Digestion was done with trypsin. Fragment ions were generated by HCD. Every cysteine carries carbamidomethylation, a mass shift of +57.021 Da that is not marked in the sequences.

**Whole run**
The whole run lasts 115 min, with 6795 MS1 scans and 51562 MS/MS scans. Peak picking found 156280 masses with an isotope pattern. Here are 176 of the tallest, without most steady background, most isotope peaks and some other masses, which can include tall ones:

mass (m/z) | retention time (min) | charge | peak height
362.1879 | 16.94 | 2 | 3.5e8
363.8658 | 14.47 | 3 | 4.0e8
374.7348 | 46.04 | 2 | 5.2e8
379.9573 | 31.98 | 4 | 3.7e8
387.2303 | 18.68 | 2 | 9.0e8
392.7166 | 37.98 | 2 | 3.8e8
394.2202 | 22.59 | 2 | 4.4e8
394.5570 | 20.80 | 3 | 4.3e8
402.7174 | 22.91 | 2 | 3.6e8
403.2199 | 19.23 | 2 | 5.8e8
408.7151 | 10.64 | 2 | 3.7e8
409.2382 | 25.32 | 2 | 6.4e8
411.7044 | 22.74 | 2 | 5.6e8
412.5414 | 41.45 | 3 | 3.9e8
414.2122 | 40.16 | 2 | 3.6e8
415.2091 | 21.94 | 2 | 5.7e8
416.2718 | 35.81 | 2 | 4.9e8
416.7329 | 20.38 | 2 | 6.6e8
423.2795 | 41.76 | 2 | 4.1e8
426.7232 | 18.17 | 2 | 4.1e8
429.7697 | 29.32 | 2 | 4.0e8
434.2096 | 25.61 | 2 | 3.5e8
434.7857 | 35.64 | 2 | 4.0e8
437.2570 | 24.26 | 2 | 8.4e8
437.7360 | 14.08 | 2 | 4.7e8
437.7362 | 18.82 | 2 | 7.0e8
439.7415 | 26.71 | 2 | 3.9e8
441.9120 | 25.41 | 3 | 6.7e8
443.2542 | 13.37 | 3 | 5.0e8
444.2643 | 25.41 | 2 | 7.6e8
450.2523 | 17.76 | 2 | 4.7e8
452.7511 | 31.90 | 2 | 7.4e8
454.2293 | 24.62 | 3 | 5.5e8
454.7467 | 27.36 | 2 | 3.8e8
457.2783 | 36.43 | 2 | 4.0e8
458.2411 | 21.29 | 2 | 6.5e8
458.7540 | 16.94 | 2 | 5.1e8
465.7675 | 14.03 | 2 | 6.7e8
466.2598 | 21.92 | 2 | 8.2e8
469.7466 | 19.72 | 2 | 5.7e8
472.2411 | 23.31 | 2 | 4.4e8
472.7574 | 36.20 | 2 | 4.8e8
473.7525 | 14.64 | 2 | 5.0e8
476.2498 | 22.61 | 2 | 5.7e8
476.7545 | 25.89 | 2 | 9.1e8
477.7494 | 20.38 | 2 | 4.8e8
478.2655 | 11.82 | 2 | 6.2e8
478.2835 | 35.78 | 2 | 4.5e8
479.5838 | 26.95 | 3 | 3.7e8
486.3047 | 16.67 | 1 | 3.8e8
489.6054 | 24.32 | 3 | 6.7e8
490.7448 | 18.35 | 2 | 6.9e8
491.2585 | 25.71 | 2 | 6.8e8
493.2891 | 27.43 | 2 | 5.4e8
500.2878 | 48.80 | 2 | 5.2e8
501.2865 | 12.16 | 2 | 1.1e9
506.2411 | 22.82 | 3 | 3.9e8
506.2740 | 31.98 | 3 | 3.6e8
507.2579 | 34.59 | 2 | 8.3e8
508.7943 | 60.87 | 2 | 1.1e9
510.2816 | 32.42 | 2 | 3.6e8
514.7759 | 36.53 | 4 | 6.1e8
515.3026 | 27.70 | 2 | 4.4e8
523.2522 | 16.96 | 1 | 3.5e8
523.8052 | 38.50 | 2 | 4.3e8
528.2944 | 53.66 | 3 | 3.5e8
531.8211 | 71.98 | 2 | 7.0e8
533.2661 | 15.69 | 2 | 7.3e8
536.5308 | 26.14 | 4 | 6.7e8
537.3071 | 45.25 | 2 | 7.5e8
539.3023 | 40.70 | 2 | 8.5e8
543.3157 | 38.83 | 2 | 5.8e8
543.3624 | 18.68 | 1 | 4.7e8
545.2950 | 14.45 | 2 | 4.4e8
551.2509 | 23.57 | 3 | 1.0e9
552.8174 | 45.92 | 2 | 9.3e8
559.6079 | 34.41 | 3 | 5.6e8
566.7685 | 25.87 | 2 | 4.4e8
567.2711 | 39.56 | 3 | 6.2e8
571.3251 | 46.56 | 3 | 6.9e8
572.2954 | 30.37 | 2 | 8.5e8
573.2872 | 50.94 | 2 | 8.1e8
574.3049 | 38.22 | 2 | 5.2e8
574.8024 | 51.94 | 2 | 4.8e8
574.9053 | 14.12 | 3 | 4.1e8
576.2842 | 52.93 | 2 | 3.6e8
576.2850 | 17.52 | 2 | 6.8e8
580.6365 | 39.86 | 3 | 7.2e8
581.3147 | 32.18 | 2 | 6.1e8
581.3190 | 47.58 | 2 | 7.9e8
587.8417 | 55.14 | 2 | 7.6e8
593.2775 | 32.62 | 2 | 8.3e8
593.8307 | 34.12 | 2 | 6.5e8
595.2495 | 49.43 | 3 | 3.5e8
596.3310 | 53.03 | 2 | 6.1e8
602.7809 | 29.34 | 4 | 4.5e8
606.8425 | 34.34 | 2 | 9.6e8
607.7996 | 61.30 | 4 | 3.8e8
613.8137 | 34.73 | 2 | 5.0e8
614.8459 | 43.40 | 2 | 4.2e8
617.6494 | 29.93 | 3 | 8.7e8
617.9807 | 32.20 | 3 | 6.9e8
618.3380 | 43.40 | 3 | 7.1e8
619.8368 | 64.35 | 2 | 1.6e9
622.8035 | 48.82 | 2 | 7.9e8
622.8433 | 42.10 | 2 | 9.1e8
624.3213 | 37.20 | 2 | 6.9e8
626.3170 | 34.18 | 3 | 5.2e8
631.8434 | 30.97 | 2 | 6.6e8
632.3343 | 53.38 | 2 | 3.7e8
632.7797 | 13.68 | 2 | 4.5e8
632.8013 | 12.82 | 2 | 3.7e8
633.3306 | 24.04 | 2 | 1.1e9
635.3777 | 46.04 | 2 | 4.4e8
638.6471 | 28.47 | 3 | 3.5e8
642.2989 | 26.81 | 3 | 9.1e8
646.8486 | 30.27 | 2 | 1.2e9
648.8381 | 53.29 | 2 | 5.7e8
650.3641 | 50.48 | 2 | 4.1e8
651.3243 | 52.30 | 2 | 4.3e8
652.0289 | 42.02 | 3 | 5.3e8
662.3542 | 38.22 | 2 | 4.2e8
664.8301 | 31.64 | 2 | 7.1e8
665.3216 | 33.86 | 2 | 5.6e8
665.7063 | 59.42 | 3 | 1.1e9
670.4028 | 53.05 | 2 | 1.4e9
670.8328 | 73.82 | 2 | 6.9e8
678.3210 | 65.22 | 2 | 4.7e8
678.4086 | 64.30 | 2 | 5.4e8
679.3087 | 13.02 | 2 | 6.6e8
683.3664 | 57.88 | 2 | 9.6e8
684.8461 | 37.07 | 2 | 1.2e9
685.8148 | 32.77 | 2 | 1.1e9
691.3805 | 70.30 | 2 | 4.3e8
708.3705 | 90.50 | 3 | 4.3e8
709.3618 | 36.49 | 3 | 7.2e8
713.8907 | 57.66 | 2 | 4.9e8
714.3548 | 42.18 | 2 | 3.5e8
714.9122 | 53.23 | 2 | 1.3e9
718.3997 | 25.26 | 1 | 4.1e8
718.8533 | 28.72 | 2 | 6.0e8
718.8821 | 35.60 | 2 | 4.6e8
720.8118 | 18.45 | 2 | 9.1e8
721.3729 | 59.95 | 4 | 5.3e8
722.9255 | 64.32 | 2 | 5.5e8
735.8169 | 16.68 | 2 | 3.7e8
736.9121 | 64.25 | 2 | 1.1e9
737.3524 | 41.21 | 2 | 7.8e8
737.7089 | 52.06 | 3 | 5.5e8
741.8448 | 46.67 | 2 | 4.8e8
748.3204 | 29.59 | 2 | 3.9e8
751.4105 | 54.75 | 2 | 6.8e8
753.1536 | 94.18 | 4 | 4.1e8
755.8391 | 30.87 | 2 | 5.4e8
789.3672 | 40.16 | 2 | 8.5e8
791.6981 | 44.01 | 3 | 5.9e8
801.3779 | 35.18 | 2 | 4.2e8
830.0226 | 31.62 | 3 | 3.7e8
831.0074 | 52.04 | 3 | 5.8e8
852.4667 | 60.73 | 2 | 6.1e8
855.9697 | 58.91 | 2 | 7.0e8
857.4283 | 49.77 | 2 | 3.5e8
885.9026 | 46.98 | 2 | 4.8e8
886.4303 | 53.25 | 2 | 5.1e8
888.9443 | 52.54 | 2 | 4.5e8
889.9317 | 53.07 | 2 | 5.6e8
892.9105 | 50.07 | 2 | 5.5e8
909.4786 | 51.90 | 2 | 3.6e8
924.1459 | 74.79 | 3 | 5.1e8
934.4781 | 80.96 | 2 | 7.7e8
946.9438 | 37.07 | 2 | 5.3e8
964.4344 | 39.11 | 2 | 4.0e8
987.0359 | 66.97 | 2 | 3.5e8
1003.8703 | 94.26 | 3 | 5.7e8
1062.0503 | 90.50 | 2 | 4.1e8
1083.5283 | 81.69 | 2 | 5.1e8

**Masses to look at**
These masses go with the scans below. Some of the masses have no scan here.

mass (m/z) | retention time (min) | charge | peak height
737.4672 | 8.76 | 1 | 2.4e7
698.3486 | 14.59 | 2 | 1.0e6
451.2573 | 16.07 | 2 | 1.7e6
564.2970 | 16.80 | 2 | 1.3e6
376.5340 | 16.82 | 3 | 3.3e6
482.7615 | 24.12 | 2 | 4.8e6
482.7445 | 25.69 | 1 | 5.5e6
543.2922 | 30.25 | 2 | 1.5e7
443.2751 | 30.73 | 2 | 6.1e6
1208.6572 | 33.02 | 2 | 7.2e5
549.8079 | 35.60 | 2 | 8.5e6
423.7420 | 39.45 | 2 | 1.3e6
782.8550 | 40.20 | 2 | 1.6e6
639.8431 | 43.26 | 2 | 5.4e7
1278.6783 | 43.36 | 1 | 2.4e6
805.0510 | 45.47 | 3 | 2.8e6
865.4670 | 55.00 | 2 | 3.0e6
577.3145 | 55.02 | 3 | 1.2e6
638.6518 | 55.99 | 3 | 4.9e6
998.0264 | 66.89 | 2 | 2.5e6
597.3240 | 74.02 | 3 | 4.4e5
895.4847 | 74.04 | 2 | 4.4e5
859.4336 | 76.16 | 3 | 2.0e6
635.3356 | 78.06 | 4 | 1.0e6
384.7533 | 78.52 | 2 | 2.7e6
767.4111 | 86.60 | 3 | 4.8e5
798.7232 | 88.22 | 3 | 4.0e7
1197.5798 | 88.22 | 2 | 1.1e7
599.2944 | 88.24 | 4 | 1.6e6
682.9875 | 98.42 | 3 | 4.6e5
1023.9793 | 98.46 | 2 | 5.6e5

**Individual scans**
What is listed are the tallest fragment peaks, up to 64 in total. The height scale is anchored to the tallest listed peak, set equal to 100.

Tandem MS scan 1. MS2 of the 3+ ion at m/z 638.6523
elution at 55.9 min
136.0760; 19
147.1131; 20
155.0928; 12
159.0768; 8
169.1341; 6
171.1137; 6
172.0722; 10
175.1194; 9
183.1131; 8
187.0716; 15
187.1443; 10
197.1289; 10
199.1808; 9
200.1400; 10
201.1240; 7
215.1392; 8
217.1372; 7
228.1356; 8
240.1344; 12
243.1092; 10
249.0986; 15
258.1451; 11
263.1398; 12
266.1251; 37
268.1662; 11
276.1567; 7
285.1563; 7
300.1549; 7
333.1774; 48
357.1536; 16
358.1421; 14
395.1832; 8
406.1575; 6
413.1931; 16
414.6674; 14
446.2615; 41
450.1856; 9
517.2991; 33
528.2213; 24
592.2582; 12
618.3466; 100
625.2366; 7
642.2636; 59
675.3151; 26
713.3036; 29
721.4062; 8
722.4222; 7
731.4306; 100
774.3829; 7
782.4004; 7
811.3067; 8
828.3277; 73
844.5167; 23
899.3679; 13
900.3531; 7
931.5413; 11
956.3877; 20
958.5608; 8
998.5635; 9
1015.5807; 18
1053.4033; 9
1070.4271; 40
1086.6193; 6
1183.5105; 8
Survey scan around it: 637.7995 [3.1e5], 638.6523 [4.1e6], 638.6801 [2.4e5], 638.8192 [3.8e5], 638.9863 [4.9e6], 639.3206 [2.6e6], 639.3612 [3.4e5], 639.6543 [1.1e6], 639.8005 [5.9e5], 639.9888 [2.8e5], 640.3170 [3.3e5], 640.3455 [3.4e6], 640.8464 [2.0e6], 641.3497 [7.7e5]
Fragment annotation: 731.43 y7 | 618.35 y6 | 828.33 b7 | 642.26 b5 | 333.18 y3 | 446.26 y4 | 1070.43 b10 | 266.13 b2 | 517.30 y5 | 713.30 b6 | 528.22 b4 | 844.52 y8 | 147.11 y1 | 956.39 b9 | 1015.58 y10 | 413.19 b3 | 357.15 b6(2+) | 187.07 int(AD) | 249.10 b2-17 | 414.67 b7(2+) | 899.37 b8 | 592.26 b11(2+) | 258.15 y2-18 | 197.13 int(LT-18) | 243.11 int(AGN) | 200.14 int(NL-28) | 187.14 int(LT-28) | 172.07 int(GN) | 450.19 b8(2+) | 1053.40 b10-17 | 811.31 b7-17 | 159.08 int(AD-28) | 958.56 y9 | 215.14 int(LT) | 395.18 b3-18 | 228.14 int(NL) | 1183.51 b11 | 300.15 int(LGE) | 625.24 b5-17 | 276.16 y2 | 285.16 int(GNL) | 171.11 int(LG) | 406.16 b7-17(2+) | 1086.62 y11
Best match: HQFDNADAGNLLTALGEK (prob. 99%)

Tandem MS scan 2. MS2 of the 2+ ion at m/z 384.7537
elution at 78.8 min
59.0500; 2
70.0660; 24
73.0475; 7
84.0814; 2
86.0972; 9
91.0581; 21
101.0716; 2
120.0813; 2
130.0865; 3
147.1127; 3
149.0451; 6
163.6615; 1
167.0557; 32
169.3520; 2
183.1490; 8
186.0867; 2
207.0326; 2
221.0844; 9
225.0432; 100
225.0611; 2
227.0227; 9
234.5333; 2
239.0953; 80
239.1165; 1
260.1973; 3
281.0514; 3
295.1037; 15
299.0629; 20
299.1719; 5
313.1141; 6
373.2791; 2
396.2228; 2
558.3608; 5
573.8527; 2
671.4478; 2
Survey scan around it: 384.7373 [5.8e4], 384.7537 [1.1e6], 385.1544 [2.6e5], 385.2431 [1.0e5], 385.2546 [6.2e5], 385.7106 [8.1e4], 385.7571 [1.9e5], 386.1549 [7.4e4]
Fragment annotation: 70.07 imm P | 86.10 imm L/I | 299.17 b3 | 130.09 y1-17 | 147.11 y1 | 260.20 y2 | 84.08 imm K-17 | 186.09 b2 | 396.22 b4 | 373.28 y3
Best match: NALPLLK (prob. 35%); else IPANLLK (prob. 30%); else PLAGGLLK (prob. 15%); else none of these (prob. 20%)
More than one peptide fits the precursor and some of the fragments.

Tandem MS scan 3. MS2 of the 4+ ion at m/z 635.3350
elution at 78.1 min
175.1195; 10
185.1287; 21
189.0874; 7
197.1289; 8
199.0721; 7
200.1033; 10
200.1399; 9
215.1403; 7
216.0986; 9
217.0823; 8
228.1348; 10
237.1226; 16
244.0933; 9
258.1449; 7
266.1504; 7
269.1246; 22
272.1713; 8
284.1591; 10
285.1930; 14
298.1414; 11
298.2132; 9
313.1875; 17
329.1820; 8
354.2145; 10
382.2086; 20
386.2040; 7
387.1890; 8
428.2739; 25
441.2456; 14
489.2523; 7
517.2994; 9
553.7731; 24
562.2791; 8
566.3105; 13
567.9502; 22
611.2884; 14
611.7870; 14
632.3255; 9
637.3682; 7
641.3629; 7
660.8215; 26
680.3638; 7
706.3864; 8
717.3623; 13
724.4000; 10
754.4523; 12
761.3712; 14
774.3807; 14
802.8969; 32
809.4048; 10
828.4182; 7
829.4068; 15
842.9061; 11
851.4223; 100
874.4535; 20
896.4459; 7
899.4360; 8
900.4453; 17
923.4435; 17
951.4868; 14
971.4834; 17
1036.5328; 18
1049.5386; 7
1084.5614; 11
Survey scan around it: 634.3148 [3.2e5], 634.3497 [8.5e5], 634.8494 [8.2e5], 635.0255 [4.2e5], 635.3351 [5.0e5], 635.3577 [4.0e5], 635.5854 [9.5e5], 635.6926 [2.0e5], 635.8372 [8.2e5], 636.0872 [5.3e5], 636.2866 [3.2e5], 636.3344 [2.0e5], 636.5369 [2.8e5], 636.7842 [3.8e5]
Fragment annotation: 851.42 y14(2+) | 802.90 y13(2+) | 660.82 y10(2+) | 428.27 y3 | 553.77 y8(2+) | 269.12 int(PGN) | 567.95 y14(3+) | 382.21 int(IPGN) | 313.19 b4 | 285.19 a4 | 951.49 y16(2+) | 611.79 y9(2+) isotope | 441.25 b5 | 774.38 y12(2+) | 611.29 y9(2+) | 717.36 y11(2+) | 842.91 y14-17(2+) | 284.16 int(PVS) | 228.13 int(NL) | 200.10 b3 | 175.12 y1 | 724.40 b8 | 200.14 int(NL-28) | 706.39 b8-18 | 272.17 y2 | 197.13 int(PV) | 217.08 int(TD) | 1049.54 y18(2+) | 199.07 int(TD-18) | 189.09 int(TD-28) | 489.25 y7(2+) | 637.37 b7 | 266.15 int(PVS-18)
Best match: AAGLQPVSIPGNLVDEFWTDRPR (prob. 99%)

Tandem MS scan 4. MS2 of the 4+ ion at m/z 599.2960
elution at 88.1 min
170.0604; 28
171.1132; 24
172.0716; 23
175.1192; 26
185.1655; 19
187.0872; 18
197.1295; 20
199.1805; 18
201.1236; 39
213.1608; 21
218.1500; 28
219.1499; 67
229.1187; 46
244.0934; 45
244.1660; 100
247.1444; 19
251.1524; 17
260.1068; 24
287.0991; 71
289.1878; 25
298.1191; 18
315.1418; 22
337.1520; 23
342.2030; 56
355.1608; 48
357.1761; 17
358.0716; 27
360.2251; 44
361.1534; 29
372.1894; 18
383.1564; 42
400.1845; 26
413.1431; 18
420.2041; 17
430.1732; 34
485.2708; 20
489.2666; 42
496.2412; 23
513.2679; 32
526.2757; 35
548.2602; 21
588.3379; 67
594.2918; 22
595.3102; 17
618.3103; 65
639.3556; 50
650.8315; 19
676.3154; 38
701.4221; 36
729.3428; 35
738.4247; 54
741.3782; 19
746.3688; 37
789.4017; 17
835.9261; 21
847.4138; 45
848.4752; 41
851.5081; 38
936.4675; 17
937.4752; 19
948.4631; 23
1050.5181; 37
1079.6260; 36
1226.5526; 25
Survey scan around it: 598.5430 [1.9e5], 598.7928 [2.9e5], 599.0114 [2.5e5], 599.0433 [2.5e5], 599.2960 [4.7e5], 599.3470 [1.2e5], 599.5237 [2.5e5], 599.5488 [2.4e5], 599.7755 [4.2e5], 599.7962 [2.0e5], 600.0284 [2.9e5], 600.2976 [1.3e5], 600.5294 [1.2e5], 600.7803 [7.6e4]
Fragment annotation: 287.10 b3 | 618.31 y6 | 342.20 int(DLL) | 847.41 y8 | 360.23 y4 | 383.16 b4-17 | 489.27 y5 | 201.12 y2-17 | 746.37 y7 | 729.34 y7-17 | 430.17 int(WQD) | 513.27 b5 | 218.15 y2 | 400.18 b4 | 1226.55 y11 | 289.19 y3 | 496.24 b5-17 | 948.46 y9 | 172.07 b2 | 485.27 a5 | 741.38 b7 | 372.19 a4 | 595.31 b6-17
Best match: GNDLLVEIWQDYTTQEEAAAK (prob. 99%)

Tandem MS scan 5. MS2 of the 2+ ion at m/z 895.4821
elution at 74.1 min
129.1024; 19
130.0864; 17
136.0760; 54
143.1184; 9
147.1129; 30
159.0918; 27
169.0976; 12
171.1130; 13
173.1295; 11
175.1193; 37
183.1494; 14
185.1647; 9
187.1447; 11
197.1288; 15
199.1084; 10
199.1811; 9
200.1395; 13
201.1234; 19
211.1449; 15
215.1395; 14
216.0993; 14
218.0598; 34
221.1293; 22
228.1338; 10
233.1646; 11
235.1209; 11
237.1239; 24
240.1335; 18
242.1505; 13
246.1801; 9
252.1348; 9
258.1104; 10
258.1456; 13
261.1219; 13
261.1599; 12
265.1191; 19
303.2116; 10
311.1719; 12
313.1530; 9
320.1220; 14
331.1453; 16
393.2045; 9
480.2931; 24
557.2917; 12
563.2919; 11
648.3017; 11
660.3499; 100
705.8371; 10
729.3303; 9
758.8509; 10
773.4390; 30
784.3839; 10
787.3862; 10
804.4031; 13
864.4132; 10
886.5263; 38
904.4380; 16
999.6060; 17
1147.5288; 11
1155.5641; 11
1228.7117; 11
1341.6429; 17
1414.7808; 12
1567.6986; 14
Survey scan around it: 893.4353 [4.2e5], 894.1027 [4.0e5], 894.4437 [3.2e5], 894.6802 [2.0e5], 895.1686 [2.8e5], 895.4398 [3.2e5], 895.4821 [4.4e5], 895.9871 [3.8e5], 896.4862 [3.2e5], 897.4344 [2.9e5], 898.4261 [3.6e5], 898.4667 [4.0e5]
Fragment annotation: 660.35 y6 | 886.53 y8 | 175.12 y1 | 773.44 y7 | 999.61 y9 | 904.44 b8 | 320.12 int(FDG) | 1414.78 y13 | 261.16 b2 | 1228.71 y11 | 563.29 y5 | 233.16 a2
Best match: IFDGETQLLLPGIMSR (prob. 99%)

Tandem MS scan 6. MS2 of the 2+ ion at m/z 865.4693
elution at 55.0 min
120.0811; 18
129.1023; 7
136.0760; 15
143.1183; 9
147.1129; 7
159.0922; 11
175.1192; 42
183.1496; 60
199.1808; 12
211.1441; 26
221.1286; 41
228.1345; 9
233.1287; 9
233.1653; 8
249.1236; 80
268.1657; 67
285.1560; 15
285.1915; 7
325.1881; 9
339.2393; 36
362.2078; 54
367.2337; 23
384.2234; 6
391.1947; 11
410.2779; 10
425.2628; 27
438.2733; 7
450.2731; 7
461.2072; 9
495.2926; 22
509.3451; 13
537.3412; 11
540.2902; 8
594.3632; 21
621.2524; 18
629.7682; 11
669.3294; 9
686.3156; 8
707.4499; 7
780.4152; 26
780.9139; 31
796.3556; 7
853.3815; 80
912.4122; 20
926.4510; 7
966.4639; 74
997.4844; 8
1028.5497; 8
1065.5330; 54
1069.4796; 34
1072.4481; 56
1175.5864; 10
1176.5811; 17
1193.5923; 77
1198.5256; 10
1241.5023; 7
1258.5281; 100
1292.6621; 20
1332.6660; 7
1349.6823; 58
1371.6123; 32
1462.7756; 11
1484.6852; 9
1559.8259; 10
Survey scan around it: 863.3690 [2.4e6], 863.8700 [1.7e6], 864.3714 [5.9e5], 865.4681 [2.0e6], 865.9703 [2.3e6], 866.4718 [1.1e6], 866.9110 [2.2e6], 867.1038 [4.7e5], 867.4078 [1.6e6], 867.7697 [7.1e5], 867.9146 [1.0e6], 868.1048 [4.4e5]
Fragment annotation: 853.38 y7 | 1193.59 y10 | 966.46 y8 | 268.17 b3 | 1349.68 y12 | 1065.53 y9 | 175.12 y1 | 780.91 y14(2+) isotope | 780.42 y14(2+) | 367.23 int(PLGV) | 495.29 int(PLGVQ) | 594.36 int(PLGVQV) | 1292.66 y11 | 136.08 imm Y | 285.16 int(GVQ) | 509.35 a6 | 1462.78 y13 | 537.34 b6 | 391.19 y3 | 1175.59 y10-18 | 1559.83 y14 | 410.28 a5 | 143.12 a2 | 796.36 y6 | 438.27 b5 | 1332.67 y12-17 | 384.22 int(GVQV)
Best match: GLPLGVQVIGNQYTDR (prob. 99%)

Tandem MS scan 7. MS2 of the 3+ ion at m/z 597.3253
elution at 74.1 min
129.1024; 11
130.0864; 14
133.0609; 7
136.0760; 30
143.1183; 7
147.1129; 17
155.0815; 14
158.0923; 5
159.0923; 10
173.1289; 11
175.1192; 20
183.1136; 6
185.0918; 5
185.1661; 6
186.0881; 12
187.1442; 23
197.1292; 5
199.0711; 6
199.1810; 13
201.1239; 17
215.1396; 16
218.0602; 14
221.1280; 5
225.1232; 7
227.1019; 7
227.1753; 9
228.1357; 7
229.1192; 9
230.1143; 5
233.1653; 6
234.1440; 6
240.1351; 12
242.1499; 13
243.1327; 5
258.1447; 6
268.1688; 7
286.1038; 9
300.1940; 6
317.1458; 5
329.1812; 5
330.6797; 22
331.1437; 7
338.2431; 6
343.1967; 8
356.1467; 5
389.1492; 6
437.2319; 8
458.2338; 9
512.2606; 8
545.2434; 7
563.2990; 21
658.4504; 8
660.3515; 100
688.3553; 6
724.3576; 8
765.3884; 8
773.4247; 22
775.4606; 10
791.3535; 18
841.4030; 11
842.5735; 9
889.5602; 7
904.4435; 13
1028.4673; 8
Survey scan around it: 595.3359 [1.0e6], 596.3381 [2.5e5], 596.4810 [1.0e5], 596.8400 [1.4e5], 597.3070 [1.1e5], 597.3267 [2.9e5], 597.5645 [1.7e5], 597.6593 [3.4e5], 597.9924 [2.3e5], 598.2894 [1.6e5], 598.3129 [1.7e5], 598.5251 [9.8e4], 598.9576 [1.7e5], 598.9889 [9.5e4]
The same neutral mass as scan 5, at another charge and at about the same time. Recurring here: that scan's b8, y1, y5 and y6.
Fragment annotation: 660.35 y6 | 330.68 y6(2+) | 563.30 y5 | 175.12 y1 | 791.35 b7 | 904.44 b8 | 343.20 int(TQL) | 233.17 a2 | 158.09 y1-17
Best match: IFDGETQLLLPGIMSR (prob. 90%)
Looks chimeric with: GCIVDANMSALSLVIVK (3+, m/z 597.32): 147.11 y1 | 218.06 b2 | 331.14 b3 | 545.24 b5 | 658.45 y6 | 842.57 y8

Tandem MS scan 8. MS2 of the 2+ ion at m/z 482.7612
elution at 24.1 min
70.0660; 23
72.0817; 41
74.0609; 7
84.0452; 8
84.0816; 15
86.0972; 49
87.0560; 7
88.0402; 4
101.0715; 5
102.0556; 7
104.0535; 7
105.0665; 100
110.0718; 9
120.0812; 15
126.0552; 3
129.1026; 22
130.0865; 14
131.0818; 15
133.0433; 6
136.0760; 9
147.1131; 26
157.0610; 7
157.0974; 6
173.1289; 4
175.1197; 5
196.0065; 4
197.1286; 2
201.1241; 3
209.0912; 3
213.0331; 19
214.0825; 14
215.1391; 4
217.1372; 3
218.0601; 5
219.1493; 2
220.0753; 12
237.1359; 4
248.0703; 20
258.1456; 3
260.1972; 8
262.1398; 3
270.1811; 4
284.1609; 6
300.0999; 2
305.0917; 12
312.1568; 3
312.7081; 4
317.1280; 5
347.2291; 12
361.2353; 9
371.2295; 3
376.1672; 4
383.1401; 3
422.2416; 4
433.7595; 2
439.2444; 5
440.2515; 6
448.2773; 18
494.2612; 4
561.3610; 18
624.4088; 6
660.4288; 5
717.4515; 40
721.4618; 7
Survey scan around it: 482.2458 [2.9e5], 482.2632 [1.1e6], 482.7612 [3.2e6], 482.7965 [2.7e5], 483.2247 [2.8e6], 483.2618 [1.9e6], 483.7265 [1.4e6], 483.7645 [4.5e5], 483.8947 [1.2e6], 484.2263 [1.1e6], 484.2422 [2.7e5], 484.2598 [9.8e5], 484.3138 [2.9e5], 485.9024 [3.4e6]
Fragment annotation: 86.10 imm L/I | 72.08 imm V | 717.45 y7 | 147.11 y1 | 129.10 y1-18 | 248.07 b2 | 448.28 y4 | 561.36 y5 | 84.08 imm K-17 | 130.09 y1-17 | 220.08 a2 | 347.23 y3 | 305.09 b3 | 260.20 y2 | 74.06 imm T | 133.04 imm C(cam) | 660.43 y6 | 317.13 int(CGV) | 439.24 y8(2+) | 270.18 int(GVI) | 371.23 int(GVIT)
Best match: SCGVITSLK (prob. 99%)

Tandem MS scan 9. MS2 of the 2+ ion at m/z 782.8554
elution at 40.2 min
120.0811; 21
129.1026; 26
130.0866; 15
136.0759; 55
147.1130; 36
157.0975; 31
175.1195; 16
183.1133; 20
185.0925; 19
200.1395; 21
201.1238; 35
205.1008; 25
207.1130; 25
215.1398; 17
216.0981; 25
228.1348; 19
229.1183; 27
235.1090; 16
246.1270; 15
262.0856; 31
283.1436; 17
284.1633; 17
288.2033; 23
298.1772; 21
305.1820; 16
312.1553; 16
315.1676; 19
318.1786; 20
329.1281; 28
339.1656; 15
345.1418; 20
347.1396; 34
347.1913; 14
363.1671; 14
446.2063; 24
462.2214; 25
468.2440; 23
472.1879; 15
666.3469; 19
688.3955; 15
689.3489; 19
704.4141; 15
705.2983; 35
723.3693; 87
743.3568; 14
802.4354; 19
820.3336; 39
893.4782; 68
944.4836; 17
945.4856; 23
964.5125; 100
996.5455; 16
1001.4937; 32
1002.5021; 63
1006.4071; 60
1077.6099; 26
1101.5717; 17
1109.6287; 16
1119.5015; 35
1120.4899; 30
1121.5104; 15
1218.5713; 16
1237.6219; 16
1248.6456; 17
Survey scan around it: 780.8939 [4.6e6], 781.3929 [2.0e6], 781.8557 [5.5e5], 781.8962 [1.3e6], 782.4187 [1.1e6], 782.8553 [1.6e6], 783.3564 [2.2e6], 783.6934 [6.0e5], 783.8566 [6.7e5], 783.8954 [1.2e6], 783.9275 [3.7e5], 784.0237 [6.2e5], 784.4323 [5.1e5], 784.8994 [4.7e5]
Fragment annotation: 1006.41 y9 | 820.33 y8 | 147.11 y1 | 1119.50 y10 | 705.30 y7 | 347.14 b3 | 329.13 b3-18 | 129.10 y1-18 | 462.22 y4 | 446.21 b4 | 315.17 int(SQV) | 1218.57 y11 | 130.09 y1-17 | 347.19 y3
Best match: MSQVLWDGGEDAEK (prob. 99%)

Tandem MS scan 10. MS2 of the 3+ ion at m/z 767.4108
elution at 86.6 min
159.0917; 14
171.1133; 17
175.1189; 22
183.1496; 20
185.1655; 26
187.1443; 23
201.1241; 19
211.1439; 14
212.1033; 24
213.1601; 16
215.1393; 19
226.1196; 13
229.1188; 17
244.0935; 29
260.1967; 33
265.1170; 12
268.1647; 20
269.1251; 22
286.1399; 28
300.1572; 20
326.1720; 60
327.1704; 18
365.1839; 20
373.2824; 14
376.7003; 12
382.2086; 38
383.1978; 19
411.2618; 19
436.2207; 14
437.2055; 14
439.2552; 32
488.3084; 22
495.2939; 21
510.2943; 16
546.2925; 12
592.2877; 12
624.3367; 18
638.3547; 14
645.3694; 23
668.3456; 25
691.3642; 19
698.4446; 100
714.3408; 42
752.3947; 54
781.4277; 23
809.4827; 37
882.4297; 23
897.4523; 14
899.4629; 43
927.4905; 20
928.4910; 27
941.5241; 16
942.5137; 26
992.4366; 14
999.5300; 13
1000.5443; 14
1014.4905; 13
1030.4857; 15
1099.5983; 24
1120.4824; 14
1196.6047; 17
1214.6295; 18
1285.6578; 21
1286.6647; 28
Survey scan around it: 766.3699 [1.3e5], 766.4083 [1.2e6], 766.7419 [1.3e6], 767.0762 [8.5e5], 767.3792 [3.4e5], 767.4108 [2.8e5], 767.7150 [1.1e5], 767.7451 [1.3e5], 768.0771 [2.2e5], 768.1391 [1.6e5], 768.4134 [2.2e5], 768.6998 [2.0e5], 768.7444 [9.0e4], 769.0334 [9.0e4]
Fragment annotation: 698.44 y6 | 326.17 int(PID) | 752.39 b7 | 899.46 b8 | 382.21 b4 | 809.48 y7-17 | 260.20 y2 | 439.26 int(PIDI) | 244.09 int(DQ) | 1286.66 y12 isotope | 1099.60 y10 | 212.10 b2 | 882.43 b8-17 | 187.14 y3(2+) | 488.31 y4 | 269.13 b3 | 495.29 b5 | 1285.66 y12 | 365.18 b4-17 | 268.16 int(PGL) | 183.15 int(PI-28) | 300.16 int(LAD) | 201.12 int(ID-28) | 691.36 y13-17(2+) | 624.34 b6 | 1214.63 y11 | 171.11 int(GL) | 229.12 int(ID) | 941.52 y8 | 510.29 int(PGLIE) | 638.35 int(PGLIEQ) | 373.28 y3 | 211.14 int(PI) | 226.12 int(QP)
Best match: NPGLIEQFLADGTDQPIDILK at M+3 (prob. 99%)

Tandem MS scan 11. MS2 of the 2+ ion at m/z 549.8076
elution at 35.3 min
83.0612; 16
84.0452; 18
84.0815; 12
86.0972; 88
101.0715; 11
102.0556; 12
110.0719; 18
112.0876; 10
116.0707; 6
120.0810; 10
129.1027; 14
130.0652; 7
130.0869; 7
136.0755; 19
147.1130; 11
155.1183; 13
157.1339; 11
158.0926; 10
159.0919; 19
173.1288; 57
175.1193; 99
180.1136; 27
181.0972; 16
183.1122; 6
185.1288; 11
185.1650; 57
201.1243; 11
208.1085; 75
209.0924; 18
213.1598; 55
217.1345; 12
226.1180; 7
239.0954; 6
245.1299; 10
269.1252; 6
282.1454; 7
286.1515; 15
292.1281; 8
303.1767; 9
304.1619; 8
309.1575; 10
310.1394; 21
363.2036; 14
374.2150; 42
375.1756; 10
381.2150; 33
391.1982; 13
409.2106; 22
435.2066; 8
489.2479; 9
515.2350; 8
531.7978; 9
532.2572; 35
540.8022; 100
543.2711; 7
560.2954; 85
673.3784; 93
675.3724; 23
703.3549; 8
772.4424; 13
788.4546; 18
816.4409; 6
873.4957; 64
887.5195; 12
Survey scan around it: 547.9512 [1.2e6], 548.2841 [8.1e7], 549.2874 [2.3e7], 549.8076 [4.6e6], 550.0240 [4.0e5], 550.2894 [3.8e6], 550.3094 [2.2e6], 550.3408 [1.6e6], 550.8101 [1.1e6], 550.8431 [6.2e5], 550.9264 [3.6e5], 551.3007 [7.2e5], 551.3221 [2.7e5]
Fragment annotation: 540.80 precursor-18(2+) | 175.12 y1 | 673.38 y5 | 86.10 imm L/I | 560.30 y4 | 208.11 b2-18 | 873.50 y7 | 173.13 int(TV-28) | 185.17 int(VL-28) | 213.16 int(VL) | 374.22 y3 | 409.21 b4-17 | 310.14 b3-17 | 159.09 imm W | 84.05 imm Q-17 | 209.09 b2-17 | 286.15 y2-17 | 772.44 y6 | 101.07 a1 | 201.12 int(TV) | 112.09 imm R-17 | 309.16 b3-18 | 158.09 y1-17 | 303.18 y2 | 543.27 y4-17 | 226.12 b2 | 183.11 int(TV-18)
Best match: QPTVLWAQR (prob. 99%)

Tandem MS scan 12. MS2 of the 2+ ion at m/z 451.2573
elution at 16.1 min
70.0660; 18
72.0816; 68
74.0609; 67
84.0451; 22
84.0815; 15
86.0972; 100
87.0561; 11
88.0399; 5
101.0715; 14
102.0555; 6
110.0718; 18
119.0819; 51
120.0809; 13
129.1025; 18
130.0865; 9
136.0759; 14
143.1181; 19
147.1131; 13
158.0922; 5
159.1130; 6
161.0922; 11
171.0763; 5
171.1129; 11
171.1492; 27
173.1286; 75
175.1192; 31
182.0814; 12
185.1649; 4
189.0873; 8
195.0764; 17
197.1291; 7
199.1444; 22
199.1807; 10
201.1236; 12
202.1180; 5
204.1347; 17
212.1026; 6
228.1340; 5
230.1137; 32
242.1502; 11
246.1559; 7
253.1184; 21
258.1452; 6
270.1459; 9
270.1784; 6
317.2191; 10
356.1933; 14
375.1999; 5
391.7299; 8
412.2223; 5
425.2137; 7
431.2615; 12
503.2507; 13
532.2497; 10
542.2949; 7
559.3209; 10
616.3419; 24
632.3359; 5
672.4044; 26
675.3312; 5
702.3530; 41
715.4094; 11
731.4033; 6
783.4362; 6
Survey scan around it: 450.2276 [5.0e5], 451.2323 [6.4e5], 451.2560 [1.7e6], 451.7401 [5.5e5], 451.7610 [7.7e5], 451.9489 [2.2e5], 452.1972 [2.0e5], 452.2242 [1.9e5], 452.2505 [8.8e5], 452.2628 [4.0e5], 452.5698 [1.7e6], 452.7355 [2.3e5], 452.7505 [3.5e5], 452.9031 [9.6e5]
Fragment annotation: 86.10 imm L/I | 74.06 a1 | 230.11 b2 | 672.40 y6 | 84.05 imm Q-17 | 129.10 y1-18 | 204.13 y2 | 84.08 imm K-17 | 101.07 imm Q | 356.19 int(LQN) | 147.11 y1 | 431.26 y4 | 87.06 imm N | 317.22 y3 | 559.32 y5 | 130.09 y1-17 | 542.29 y5-17 | 783.44 y7-17 | 212.10 b2-18 | 202.12 a2
Best match: TQLQNLGK (prob. 90%)

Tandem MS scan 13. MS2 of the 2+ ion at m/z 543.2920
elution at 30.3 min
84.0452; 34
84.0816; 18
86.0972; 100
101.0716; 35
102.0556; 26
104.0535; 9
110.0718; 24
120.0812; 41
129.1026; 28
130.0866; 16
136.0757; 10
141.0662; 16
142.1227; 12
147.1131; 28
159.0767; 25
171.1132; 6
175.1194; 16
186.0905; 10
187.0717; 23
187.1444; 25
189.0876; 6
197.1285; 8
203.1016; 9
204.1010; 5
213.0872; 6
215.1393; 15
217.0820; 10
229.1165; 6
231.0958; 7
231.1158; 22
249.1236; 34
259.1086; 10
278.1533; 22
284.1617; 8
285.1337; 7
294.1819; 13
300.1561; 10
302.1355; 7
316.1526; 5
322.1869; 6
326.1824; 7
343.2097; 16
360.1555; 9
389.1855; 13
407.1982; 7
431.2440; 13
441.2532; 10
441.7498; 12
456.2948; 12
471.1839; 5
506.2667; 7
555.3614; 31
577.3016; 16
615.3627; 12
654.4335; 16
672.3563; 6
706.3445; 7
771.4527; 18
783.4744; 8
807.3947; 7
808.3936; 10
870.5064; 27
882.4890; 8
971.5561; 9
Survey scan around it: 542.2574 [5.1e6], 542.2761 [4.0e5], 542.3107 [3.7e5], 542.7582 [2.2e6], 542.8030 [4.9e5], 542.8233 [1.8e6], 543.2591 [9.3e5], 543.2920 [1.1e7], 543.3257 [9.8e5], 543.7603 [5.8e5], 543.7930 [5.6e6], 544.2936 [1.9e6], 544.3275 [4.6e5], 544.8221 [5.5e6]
Fragment annotation: 86.10 imm L/I | 120.08 imm F | 101.07 imm Q | 84.05 imm E-18 | 147.11 y1 | 129.10 y1-18 | 102.06 imm E | 159.08 a2 | 110.07 imm H | 187.07 b2 | 84.08 imm K-17 | 771.45 y7 | 130.09 y1-17 | 294.18 y2 | 431.24 y3 | 615.36 y5 | 441.75 y8-17(2+) | 882.49 y8-17 | 506.27 y9-17(2+) | 322.19 int(ALH)
Best match: GEQGVALHFK (prob. 99%)

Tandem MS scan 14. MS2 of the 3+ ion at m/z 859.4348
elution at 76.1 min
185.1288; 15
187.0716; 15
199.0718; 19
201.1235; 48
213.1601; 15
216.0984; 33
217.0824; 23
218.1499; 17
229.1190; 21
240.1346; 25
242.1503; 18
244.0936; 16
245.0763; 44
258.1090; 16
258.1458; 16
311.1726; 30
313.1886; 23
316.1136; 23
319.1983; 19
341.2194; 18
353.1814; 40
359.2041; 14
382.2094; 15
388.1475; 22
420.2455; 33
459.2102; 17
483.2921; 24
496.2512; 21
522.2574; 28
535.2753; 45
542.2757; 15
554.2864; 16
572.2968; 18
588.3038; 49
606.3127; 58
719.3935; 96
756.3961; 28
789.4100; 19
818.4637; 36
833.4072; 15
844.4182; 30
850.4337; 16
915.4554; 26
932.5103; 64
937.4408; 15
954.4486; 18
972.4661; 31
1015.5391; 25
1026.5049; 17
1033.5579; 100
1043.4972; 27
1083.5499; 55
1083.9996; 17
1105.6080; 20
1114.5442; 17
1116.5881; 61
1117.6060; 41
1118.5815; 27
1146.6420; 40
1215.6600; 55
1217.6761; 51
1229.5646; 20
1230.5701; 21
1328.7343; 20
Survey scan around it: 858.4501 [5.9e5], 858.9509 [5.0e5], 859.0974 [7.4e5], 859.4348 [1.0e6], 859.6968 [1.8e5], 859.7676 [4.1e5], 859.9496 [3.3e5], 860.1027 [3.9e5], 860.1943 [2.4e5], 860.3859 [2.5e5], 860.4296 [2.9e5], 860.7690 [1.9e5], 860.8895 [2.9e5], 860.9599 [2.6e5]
Fragment annotation: 1033.56 y10 | 719.39 y7 | 932.51 y9 | 606.31 y6 | 1217.68 y12 | 588.30 y6-18 | 201.12 y2-17 | 535.28 y5 | 245.08 int(DE) | 353.18 b4-17 | 1146.64 y11 | 818.46 y8 | 216.10 int(TN) | 420.25 y4 | 972.47 b10 | 756.40 b8 | 1043.50 b11 | 240.13 int(GLS-18) | 1015.54 y10-18 | 483.29 b5 | 316.11 int(ADE) | 313.19 b3 | 217.08 int(ES) | 1230.57 b13 isotope | 1229.56 b13 | 319.20 y3 | 199.07 int(ES-18) | 954.45 b10-18 | 242.15 int(ALG) | 218.15 y2 | 1114.54 b12 | 258.15 int(GLS) | 258.11 int(AAD) | 185.13 int(AL) | 213.16 int(VL) | 187.07 int(GE)
Best match: QALGLSGESEAADEALTNVLADTTAK at M+1 (prob. 99%)

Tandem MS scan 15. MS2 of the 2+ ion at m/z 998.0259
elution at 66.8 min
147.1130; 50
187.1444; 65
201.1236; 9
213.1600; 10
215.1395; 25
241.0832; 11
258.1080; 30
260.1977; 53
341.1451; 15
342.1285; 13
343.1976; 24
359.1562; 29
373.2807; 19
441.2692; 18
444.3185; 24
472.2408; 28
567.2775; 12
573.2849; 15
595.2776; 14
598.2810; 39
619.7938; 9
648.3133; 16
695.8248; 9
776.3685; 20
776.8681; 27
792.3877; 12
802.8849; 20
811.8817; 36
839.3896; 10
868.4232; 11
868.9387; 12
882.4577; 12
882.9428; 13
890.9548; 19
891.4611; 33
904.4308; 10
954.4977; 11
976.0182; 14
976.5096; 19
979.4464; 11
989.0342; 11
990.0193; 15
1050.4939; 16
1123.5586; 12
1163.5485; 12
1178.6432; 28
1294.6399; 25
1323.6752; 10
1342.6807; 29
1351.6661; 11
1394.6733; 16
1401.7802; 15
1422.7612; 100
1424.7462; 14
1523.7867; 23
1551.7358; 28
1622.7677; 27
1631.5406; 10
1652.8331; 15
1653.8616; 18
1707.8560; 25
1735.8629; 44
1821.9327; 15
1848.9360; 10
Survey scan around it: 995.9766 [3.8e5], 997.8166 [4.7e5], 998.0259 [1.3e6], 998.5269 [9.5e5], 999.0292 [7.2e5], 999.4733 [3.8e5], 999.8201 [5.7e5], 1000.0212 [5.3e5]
Fragment annotation: nothing assigned
Best match: no confident match

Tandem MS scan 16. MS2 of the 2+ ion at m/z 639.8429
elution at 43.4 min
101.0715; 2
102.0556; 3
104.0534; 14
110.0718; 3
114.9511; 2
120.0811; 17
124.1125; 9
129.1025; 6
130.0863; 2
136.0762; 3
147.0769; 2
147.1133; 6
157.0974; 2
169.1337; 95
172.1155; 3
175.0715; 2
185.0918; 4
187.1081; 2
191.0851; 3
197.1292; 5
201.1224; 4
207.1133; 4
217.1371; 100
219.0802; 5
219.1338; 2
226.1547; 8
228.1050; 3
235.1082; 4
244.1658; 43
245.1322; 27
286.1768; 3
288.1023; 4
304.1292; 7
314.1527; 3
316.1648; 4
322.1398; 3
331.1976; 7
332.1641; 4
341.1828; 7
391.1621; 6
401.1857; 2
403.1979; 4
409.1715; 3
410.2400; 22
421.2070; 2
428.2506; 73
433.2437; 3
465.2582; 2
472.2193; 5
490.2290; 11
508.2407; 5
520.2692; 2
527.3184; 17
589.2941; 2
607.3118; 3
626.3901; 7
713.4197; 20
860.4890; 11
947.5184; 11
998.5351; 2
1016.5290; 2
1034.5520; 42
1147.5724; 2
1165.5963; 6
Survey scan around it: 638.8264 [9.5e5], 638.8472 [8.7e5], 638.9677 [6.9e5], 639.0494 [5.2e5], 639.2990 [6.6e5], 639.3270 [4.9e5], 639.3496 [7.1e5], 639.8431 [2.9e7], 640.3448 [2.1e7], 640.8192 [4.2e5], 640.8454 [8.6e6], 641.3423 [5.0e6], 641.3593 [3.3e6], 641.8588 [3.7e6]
Fragment annotation: 217.14 a2 | 169.13 int(VP-28) | 428.25 y4 | 244.17 y2 | 1034.55 y10 | 245.13 b2 | 410.24 y4-18 | 713.42 y7 | 527.32 y5 | 120.08 imm F | 104.05 imm M | 947.52 y9 | 860.49 y8 | 226.15 y2-18 | 304.13 int(SSF-18) | 331.20 y3 | 626.39 y6 | 129.10 y1-18 | 1165.60 y11 | 147.11 y1 | 197.13 int(VP) | 219.08 int(MS) | 207.11 int(SF-28) | 235.11 int(SF) | 332.16 b3 | 185.09 int(PS) | 322.14 int(SSF) | 409.17 int(SSFS) | 191.09 int(MS-28) | 286.18 int(SVV) | 433.24 int(FSVV) | 314.15 b3-18 | 130.09 y1-17 | 175.07 int(SS) | 187.11 int(SV) | 401.19 b4-18 | 465.26 y9-18(2+) | 157.10 int(PS-28) | 421.21 int(SFSV) | 147.08 int(SS-28) | 1147.57 y11-18
Best match: IMSSFSVVPSPK (prob. 99%)

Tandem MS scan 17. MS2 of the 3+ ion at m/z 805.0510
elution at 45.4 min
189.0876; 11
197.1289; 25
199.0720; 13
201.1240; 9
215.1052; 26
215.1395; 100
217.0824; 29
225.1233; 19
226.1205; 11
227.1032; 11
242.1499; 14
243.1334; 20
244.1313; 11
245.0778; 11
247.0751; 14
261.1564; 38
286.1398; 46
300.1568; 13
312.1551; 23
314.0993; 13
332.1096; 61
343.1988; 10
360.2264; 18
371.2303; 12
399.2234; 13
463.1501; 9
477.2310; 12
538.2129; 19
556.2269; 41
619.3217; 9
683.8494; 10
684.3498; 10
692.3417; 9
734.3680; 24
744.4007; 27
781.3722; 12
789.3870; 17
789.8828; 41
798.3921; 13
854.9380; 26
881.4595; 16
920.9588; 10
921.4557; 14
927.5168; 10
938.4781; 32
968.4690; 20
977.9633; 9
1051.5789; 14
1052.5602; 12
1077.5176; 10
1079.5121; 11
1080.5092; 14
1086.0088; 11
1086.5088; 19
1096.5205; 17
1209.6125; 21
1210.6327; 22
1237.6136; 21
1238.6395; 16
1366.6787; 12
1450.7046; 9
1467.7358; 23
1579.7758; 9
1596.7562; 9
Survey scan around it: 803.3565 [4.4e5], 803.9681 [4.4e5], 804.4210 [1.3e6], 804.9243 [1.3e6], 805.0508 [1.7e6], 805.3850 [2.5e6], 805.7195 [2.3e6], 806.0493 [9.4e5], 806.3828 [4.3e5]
Fragment annotation: 215.14 a2 | 332.11 int(SED) | 789.88 y16-17(2+) | 556.23 b5-18 | 261.16 y2 | 938.48 y10 | 217.08 int(SE) | 744.40 y8 | 854.94 y17(2+) | 734.37 y15(2+) | 312.16 b3-18 | 1467.74 y15 | 1237.61 y13 | 243.13 b2 | 225.12 b2-18 | 1086.51 y21(2+) isotope | 360.23 y3 | 789.39 y16-18(2+) | 881.46 y9 | 1051.58 y11 | 247.08 int(DM) | 242.15 int(LQ) | 921.46 y10-17 | 300.16 int(GEL) | 798.39 y16(2+) | 199.07 int(SE-18) | 314.10 int(SED-18) | 1366.68 y14 | 245.08 int(ED) | 1086.01 y21(2+) | 244.13 y2-17 | 189.09 int(SE-28) | 343.20 y3-17 | 684.35 y14(2+) isotope | 683.85 y14(2+) | 463.15 int(SEDM) | 1450.70 y15-17 | 977.96 y19(2+) | 201.12 int(LS) | 619.32 y13(2+)
Best match: ELSEDMLQTEGELGHGNGGVVNK (prob. 99%)
Looks chimeric with: VDAILQYSQLNESK (2+, m/z 804.42): 215.11 b2 | 286.14 b3 | 399.22 b4 | 477.23 y4 | 968.47 y8 | 1209.61 y10

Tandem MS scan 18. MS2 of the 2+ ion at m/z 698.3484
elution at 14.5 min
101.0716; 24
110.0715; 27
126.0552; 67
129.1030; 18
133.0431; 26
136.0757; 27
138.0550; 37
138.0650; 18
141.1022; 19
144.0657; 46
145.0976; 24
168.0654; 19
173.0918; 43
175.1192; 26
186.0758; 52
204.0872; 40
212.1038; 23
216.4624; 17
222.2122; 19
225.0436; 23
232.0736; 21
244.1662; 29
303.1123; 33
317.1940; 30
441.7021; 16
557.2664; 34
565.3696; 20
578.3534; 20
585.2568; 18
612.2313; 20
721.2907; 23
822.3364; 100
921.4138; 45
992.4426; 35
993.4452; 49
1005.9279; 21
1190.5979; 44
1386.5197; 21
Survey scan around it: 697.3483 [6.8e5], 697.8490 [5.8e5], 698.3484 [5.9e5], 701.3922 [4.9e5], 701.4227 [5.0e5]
Fragment annotation: nothing assigned
Best match: no reliable match

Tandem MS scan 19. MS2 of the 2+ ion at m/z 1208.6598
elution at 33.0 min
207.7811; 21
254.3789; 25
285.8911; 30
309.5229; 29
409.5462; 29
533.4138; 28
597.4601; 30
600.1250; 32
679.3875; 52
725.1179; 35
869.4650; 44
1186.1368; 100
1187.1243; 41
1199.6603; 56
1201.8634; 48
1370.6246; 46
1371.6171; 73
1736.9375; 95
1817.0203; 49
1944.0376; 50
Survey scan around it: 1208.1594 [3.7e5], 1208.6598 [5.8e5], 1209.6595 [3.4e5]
Fragment annotation: 1736.94 y18 | 1199.66 precursor-17(2+) | 679.39 b7 | 1944.04 b21
Best match: SAPPVARPPSTPSSSTPVGAVPVTR at M+1 (prob. 60%); else none of these (prob. 40%)

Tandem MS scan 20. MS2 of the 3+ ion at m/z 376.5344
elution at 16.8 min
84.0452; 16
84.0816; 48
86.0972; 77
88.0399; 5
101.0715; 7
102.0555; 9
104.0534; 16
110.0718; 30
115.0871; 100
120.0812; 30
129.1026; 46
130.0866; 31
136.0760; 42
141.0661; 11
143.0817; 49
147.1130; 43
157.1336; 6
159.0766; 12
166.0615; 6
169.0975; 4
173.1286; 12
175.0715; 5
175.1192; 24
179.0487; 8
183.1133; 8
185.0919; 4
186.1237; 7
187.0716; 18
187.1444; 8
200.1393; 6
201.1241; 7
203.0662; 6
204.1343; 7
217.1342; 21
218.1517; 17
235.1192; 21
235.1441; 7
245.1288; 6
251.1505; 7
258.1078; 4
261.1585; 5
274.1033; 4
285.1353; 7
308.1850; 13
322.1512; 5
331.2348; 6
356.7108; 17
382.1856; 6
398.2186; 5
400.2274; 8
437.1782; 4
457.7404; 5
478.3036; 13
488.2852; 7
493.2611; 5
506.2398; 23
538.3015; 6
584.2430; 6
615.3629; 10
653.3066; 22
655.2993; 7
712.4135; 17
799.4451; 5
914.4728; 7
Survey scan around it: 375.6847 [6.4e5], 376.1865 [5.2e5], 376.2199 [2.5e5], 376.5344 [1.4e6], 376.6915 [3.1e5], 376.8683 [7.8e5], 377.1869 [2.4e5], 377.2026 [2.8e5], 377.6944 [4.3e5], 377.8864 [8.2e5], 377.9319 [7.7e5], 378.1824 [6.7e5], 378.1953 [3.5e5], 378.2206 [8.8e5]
Fragment annotation: 115.09 a2 | 86.10 imm L/I | 143.08 b2 | 84.08 imm K-17 | 129.10 y1-18 | 147.11 y1 | 130.09 y1-17 | 110.07 imm H | 120.08 imm F | 235.12 int(PH) | 187.07 int(AD) | 356.71 y6(2+) | 218.15 y2 | 712.41 y6 | 478.30 y4 | 308.19 y5(2+) | 159.08 int(AD-28) | 615.36 y5 | 400.23 y7(2+) | 186.12 a3 | 201.12 y2-17 | 914.47 y8 | 285.14 int(HF) | 200.14 y2-18 | 382.19 int(PHF) | 203.07 int(DS) | 331.23 y3 | 457.74 y8(2+) | 175.07 int(DS-28) | 799.45 y7 | 88.04 imm D | 493.26 y9(2+) | 261.16 int(FI) | 398.22 int(HFI) | 322.15 int(SPH) | 274.10 int(ADS) | 185.09 int(SP) | 437.18 int(DSPH) | 258.11 int(AAD)
Best match: AAADSPHFIAK (prob. 99%)

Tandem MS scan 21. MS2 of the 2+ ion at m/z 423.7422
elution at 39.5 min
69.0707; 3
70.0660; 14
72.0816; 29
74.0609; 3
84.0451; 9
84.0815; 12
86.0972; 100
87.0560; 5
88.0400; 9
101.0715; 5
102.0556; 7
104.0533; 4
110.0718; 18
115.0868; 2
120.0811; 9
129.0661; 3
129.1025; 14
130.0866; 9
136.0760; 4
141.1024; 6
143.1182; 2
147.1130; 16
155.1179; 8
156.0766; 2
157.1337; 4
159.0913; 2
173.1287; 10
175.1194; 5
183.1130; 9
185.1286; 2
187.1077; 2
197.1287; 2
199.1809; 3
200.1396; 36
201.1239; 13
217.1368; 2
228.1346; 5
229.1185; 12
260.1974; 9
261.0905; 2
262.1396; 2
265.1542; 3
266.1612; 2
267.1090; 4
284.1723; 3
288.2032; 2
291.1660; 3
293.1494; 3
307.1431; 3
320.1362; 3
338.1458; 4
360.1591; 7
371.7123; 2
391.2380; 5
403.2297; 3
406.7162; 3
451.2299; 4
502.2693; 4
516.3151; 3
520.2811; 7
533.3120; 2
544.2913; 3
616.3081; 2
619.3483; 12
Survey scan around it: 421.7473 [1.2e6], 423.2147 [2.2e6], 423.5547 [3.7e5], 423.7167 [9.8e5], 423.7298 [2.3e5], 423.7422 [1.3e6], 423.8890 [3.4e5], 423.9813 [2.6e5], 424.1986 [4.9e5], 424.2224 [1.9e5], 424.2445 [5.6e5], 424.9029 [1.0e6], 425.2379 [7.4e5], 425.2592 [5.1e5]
Fragment annotation: 86.10 imm L/I | 200.14 a2 | 72.08 imm V | 147.11 y1 | 129.10 y1-18 | 201.12 int(VE-28) | 84.08 imm K-17 | 619.35 y5 | 229.12 int(VE) | 260.20 y2 | 130.09 y1-17 | 84.05 imm E-18 | 102.06 imm E | 520.28 y4 | 360.16 int(VEM) | 391.24 y3 | 228.13 b2 | 87.06 a1 | 104.05 imm M | 502.27 y4-18 | 261.09 int(EM)
Best match: NIVEMLK (prob. 95%)

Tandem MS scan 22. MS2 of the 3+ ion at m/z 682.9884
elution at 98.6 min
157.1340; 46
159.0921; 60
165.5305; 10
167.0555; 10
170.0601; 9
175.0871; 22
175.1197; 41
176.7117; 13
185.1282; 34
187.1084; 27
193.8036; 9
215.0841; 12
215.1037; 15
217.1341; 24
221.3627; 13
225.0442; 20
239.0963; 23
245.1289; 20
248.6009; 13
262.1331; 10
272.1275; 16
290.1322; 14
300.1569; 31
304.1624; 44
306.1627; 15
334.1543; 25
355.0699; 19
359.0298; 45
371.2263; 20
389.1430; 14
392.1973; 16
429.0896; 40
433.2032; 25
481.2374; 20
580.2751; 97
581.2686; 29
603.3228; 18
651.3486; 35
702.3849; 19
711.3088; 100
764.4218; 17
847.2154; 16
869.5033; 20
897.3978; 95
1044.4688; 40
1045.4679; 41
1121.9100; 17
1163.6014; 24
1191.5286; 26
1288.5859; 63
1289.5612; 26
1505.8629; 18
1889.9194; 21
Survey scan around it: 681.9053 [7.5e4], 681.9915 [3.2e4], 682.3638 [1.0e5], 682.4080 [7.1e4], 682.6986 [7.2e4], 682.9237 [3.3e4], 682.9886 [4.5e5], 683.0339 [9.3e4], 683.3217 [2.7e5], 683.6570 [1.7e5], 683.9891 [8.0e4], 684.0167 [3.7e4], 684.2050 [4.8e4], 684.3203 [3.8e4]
Fragment annotation: 711.31 y5 | 580.28 y4 | 897.40 y6 | 1288.59 y9 | 159.09 imm W | 157.13 a2 | 304.16 y2 | 1045.47 y7 isotope | 175.12 y1 | 1044.47 y7 | 185.13 b2 | 300.16 b3 | 187.11 int(DV-28) | 1191.53 y8 | 334.15 int(FW) | 433.20 y3 | 217.13 int(PF-28) | 245.13 int(PF) | 392.20 int(PFF) | 272.13 int(DVG) | 306.16 int(FW-28) | 215.10 int(DV)
Best match: ALDVGAMTPFFWMFEER (prob. 99%)

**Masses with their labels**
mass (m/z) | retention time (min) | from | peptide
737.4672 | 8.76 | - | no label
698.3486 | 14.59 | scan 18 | no label
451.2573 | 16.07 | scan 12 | TQLQNLGK
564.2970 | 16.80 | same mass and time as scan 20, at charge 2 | AAADSPHFIAK
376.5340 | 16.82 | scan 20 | AAADSPHFIAK
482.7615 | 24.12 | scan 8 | SCGVITSLK
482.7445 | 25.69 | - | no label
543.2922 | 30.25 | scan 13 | GEQGVALHFK
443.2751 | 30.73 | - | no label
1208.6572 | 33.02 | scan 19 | SAPPVARPPSTPSSSTPVGAVPVTR at M+1 (uncertain)
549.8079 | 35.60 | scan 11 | QPTVLWAQR
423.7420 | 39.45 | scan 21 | NIVEMLK
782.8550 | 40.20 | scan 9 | MSQVLWDGGEDAEK
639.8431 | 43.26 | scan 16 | IMSSFSVVPSPK
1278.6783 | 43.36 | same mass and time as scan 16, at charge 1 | IMSSFSVVPSPK
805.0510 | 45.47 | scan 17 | ELSEDMLQTEGELGHGNGGVVNK
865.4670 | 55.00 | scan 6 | GLPLGVQVIGNQYTDR
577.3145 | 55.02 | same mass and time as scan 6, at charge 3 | GLPLGVQVIGNQYTDR
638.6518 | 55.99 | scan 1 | HQFDNADAGNLLTALGEK
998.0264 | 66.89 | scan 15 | no label
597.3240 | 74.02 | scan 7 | IFDGETQLLLPGIMSR
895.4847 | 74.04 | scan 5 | IFDGETQLLLPGIMSR
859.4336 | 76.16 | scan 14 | QALGLSGESEAADEALTNVLADTTAK at M+1
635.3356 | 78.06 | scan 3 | AAGLQPVSIPGNLVDEFWTDRPR
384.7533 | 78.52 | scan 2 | NALPLLK (only a guess)
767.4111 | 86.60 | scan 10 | NPGLIEQFLADGTDQPIDILK at M+3
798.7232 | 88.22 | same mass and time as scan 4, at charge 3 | GNDLLVEIWQDYTTQEEAAAK
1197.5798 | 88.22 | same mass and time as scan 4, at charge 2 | GNDLLVEIWQDYTTQEEAAAK
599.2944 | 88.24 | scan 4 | GNDLLVEIWQDYTTQEEAAAK
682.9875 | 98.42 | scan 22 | ALDVGAMTPFFWMFEER
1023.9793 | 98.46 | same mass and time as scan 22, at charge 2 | ALDVGAMTPFFWMFEER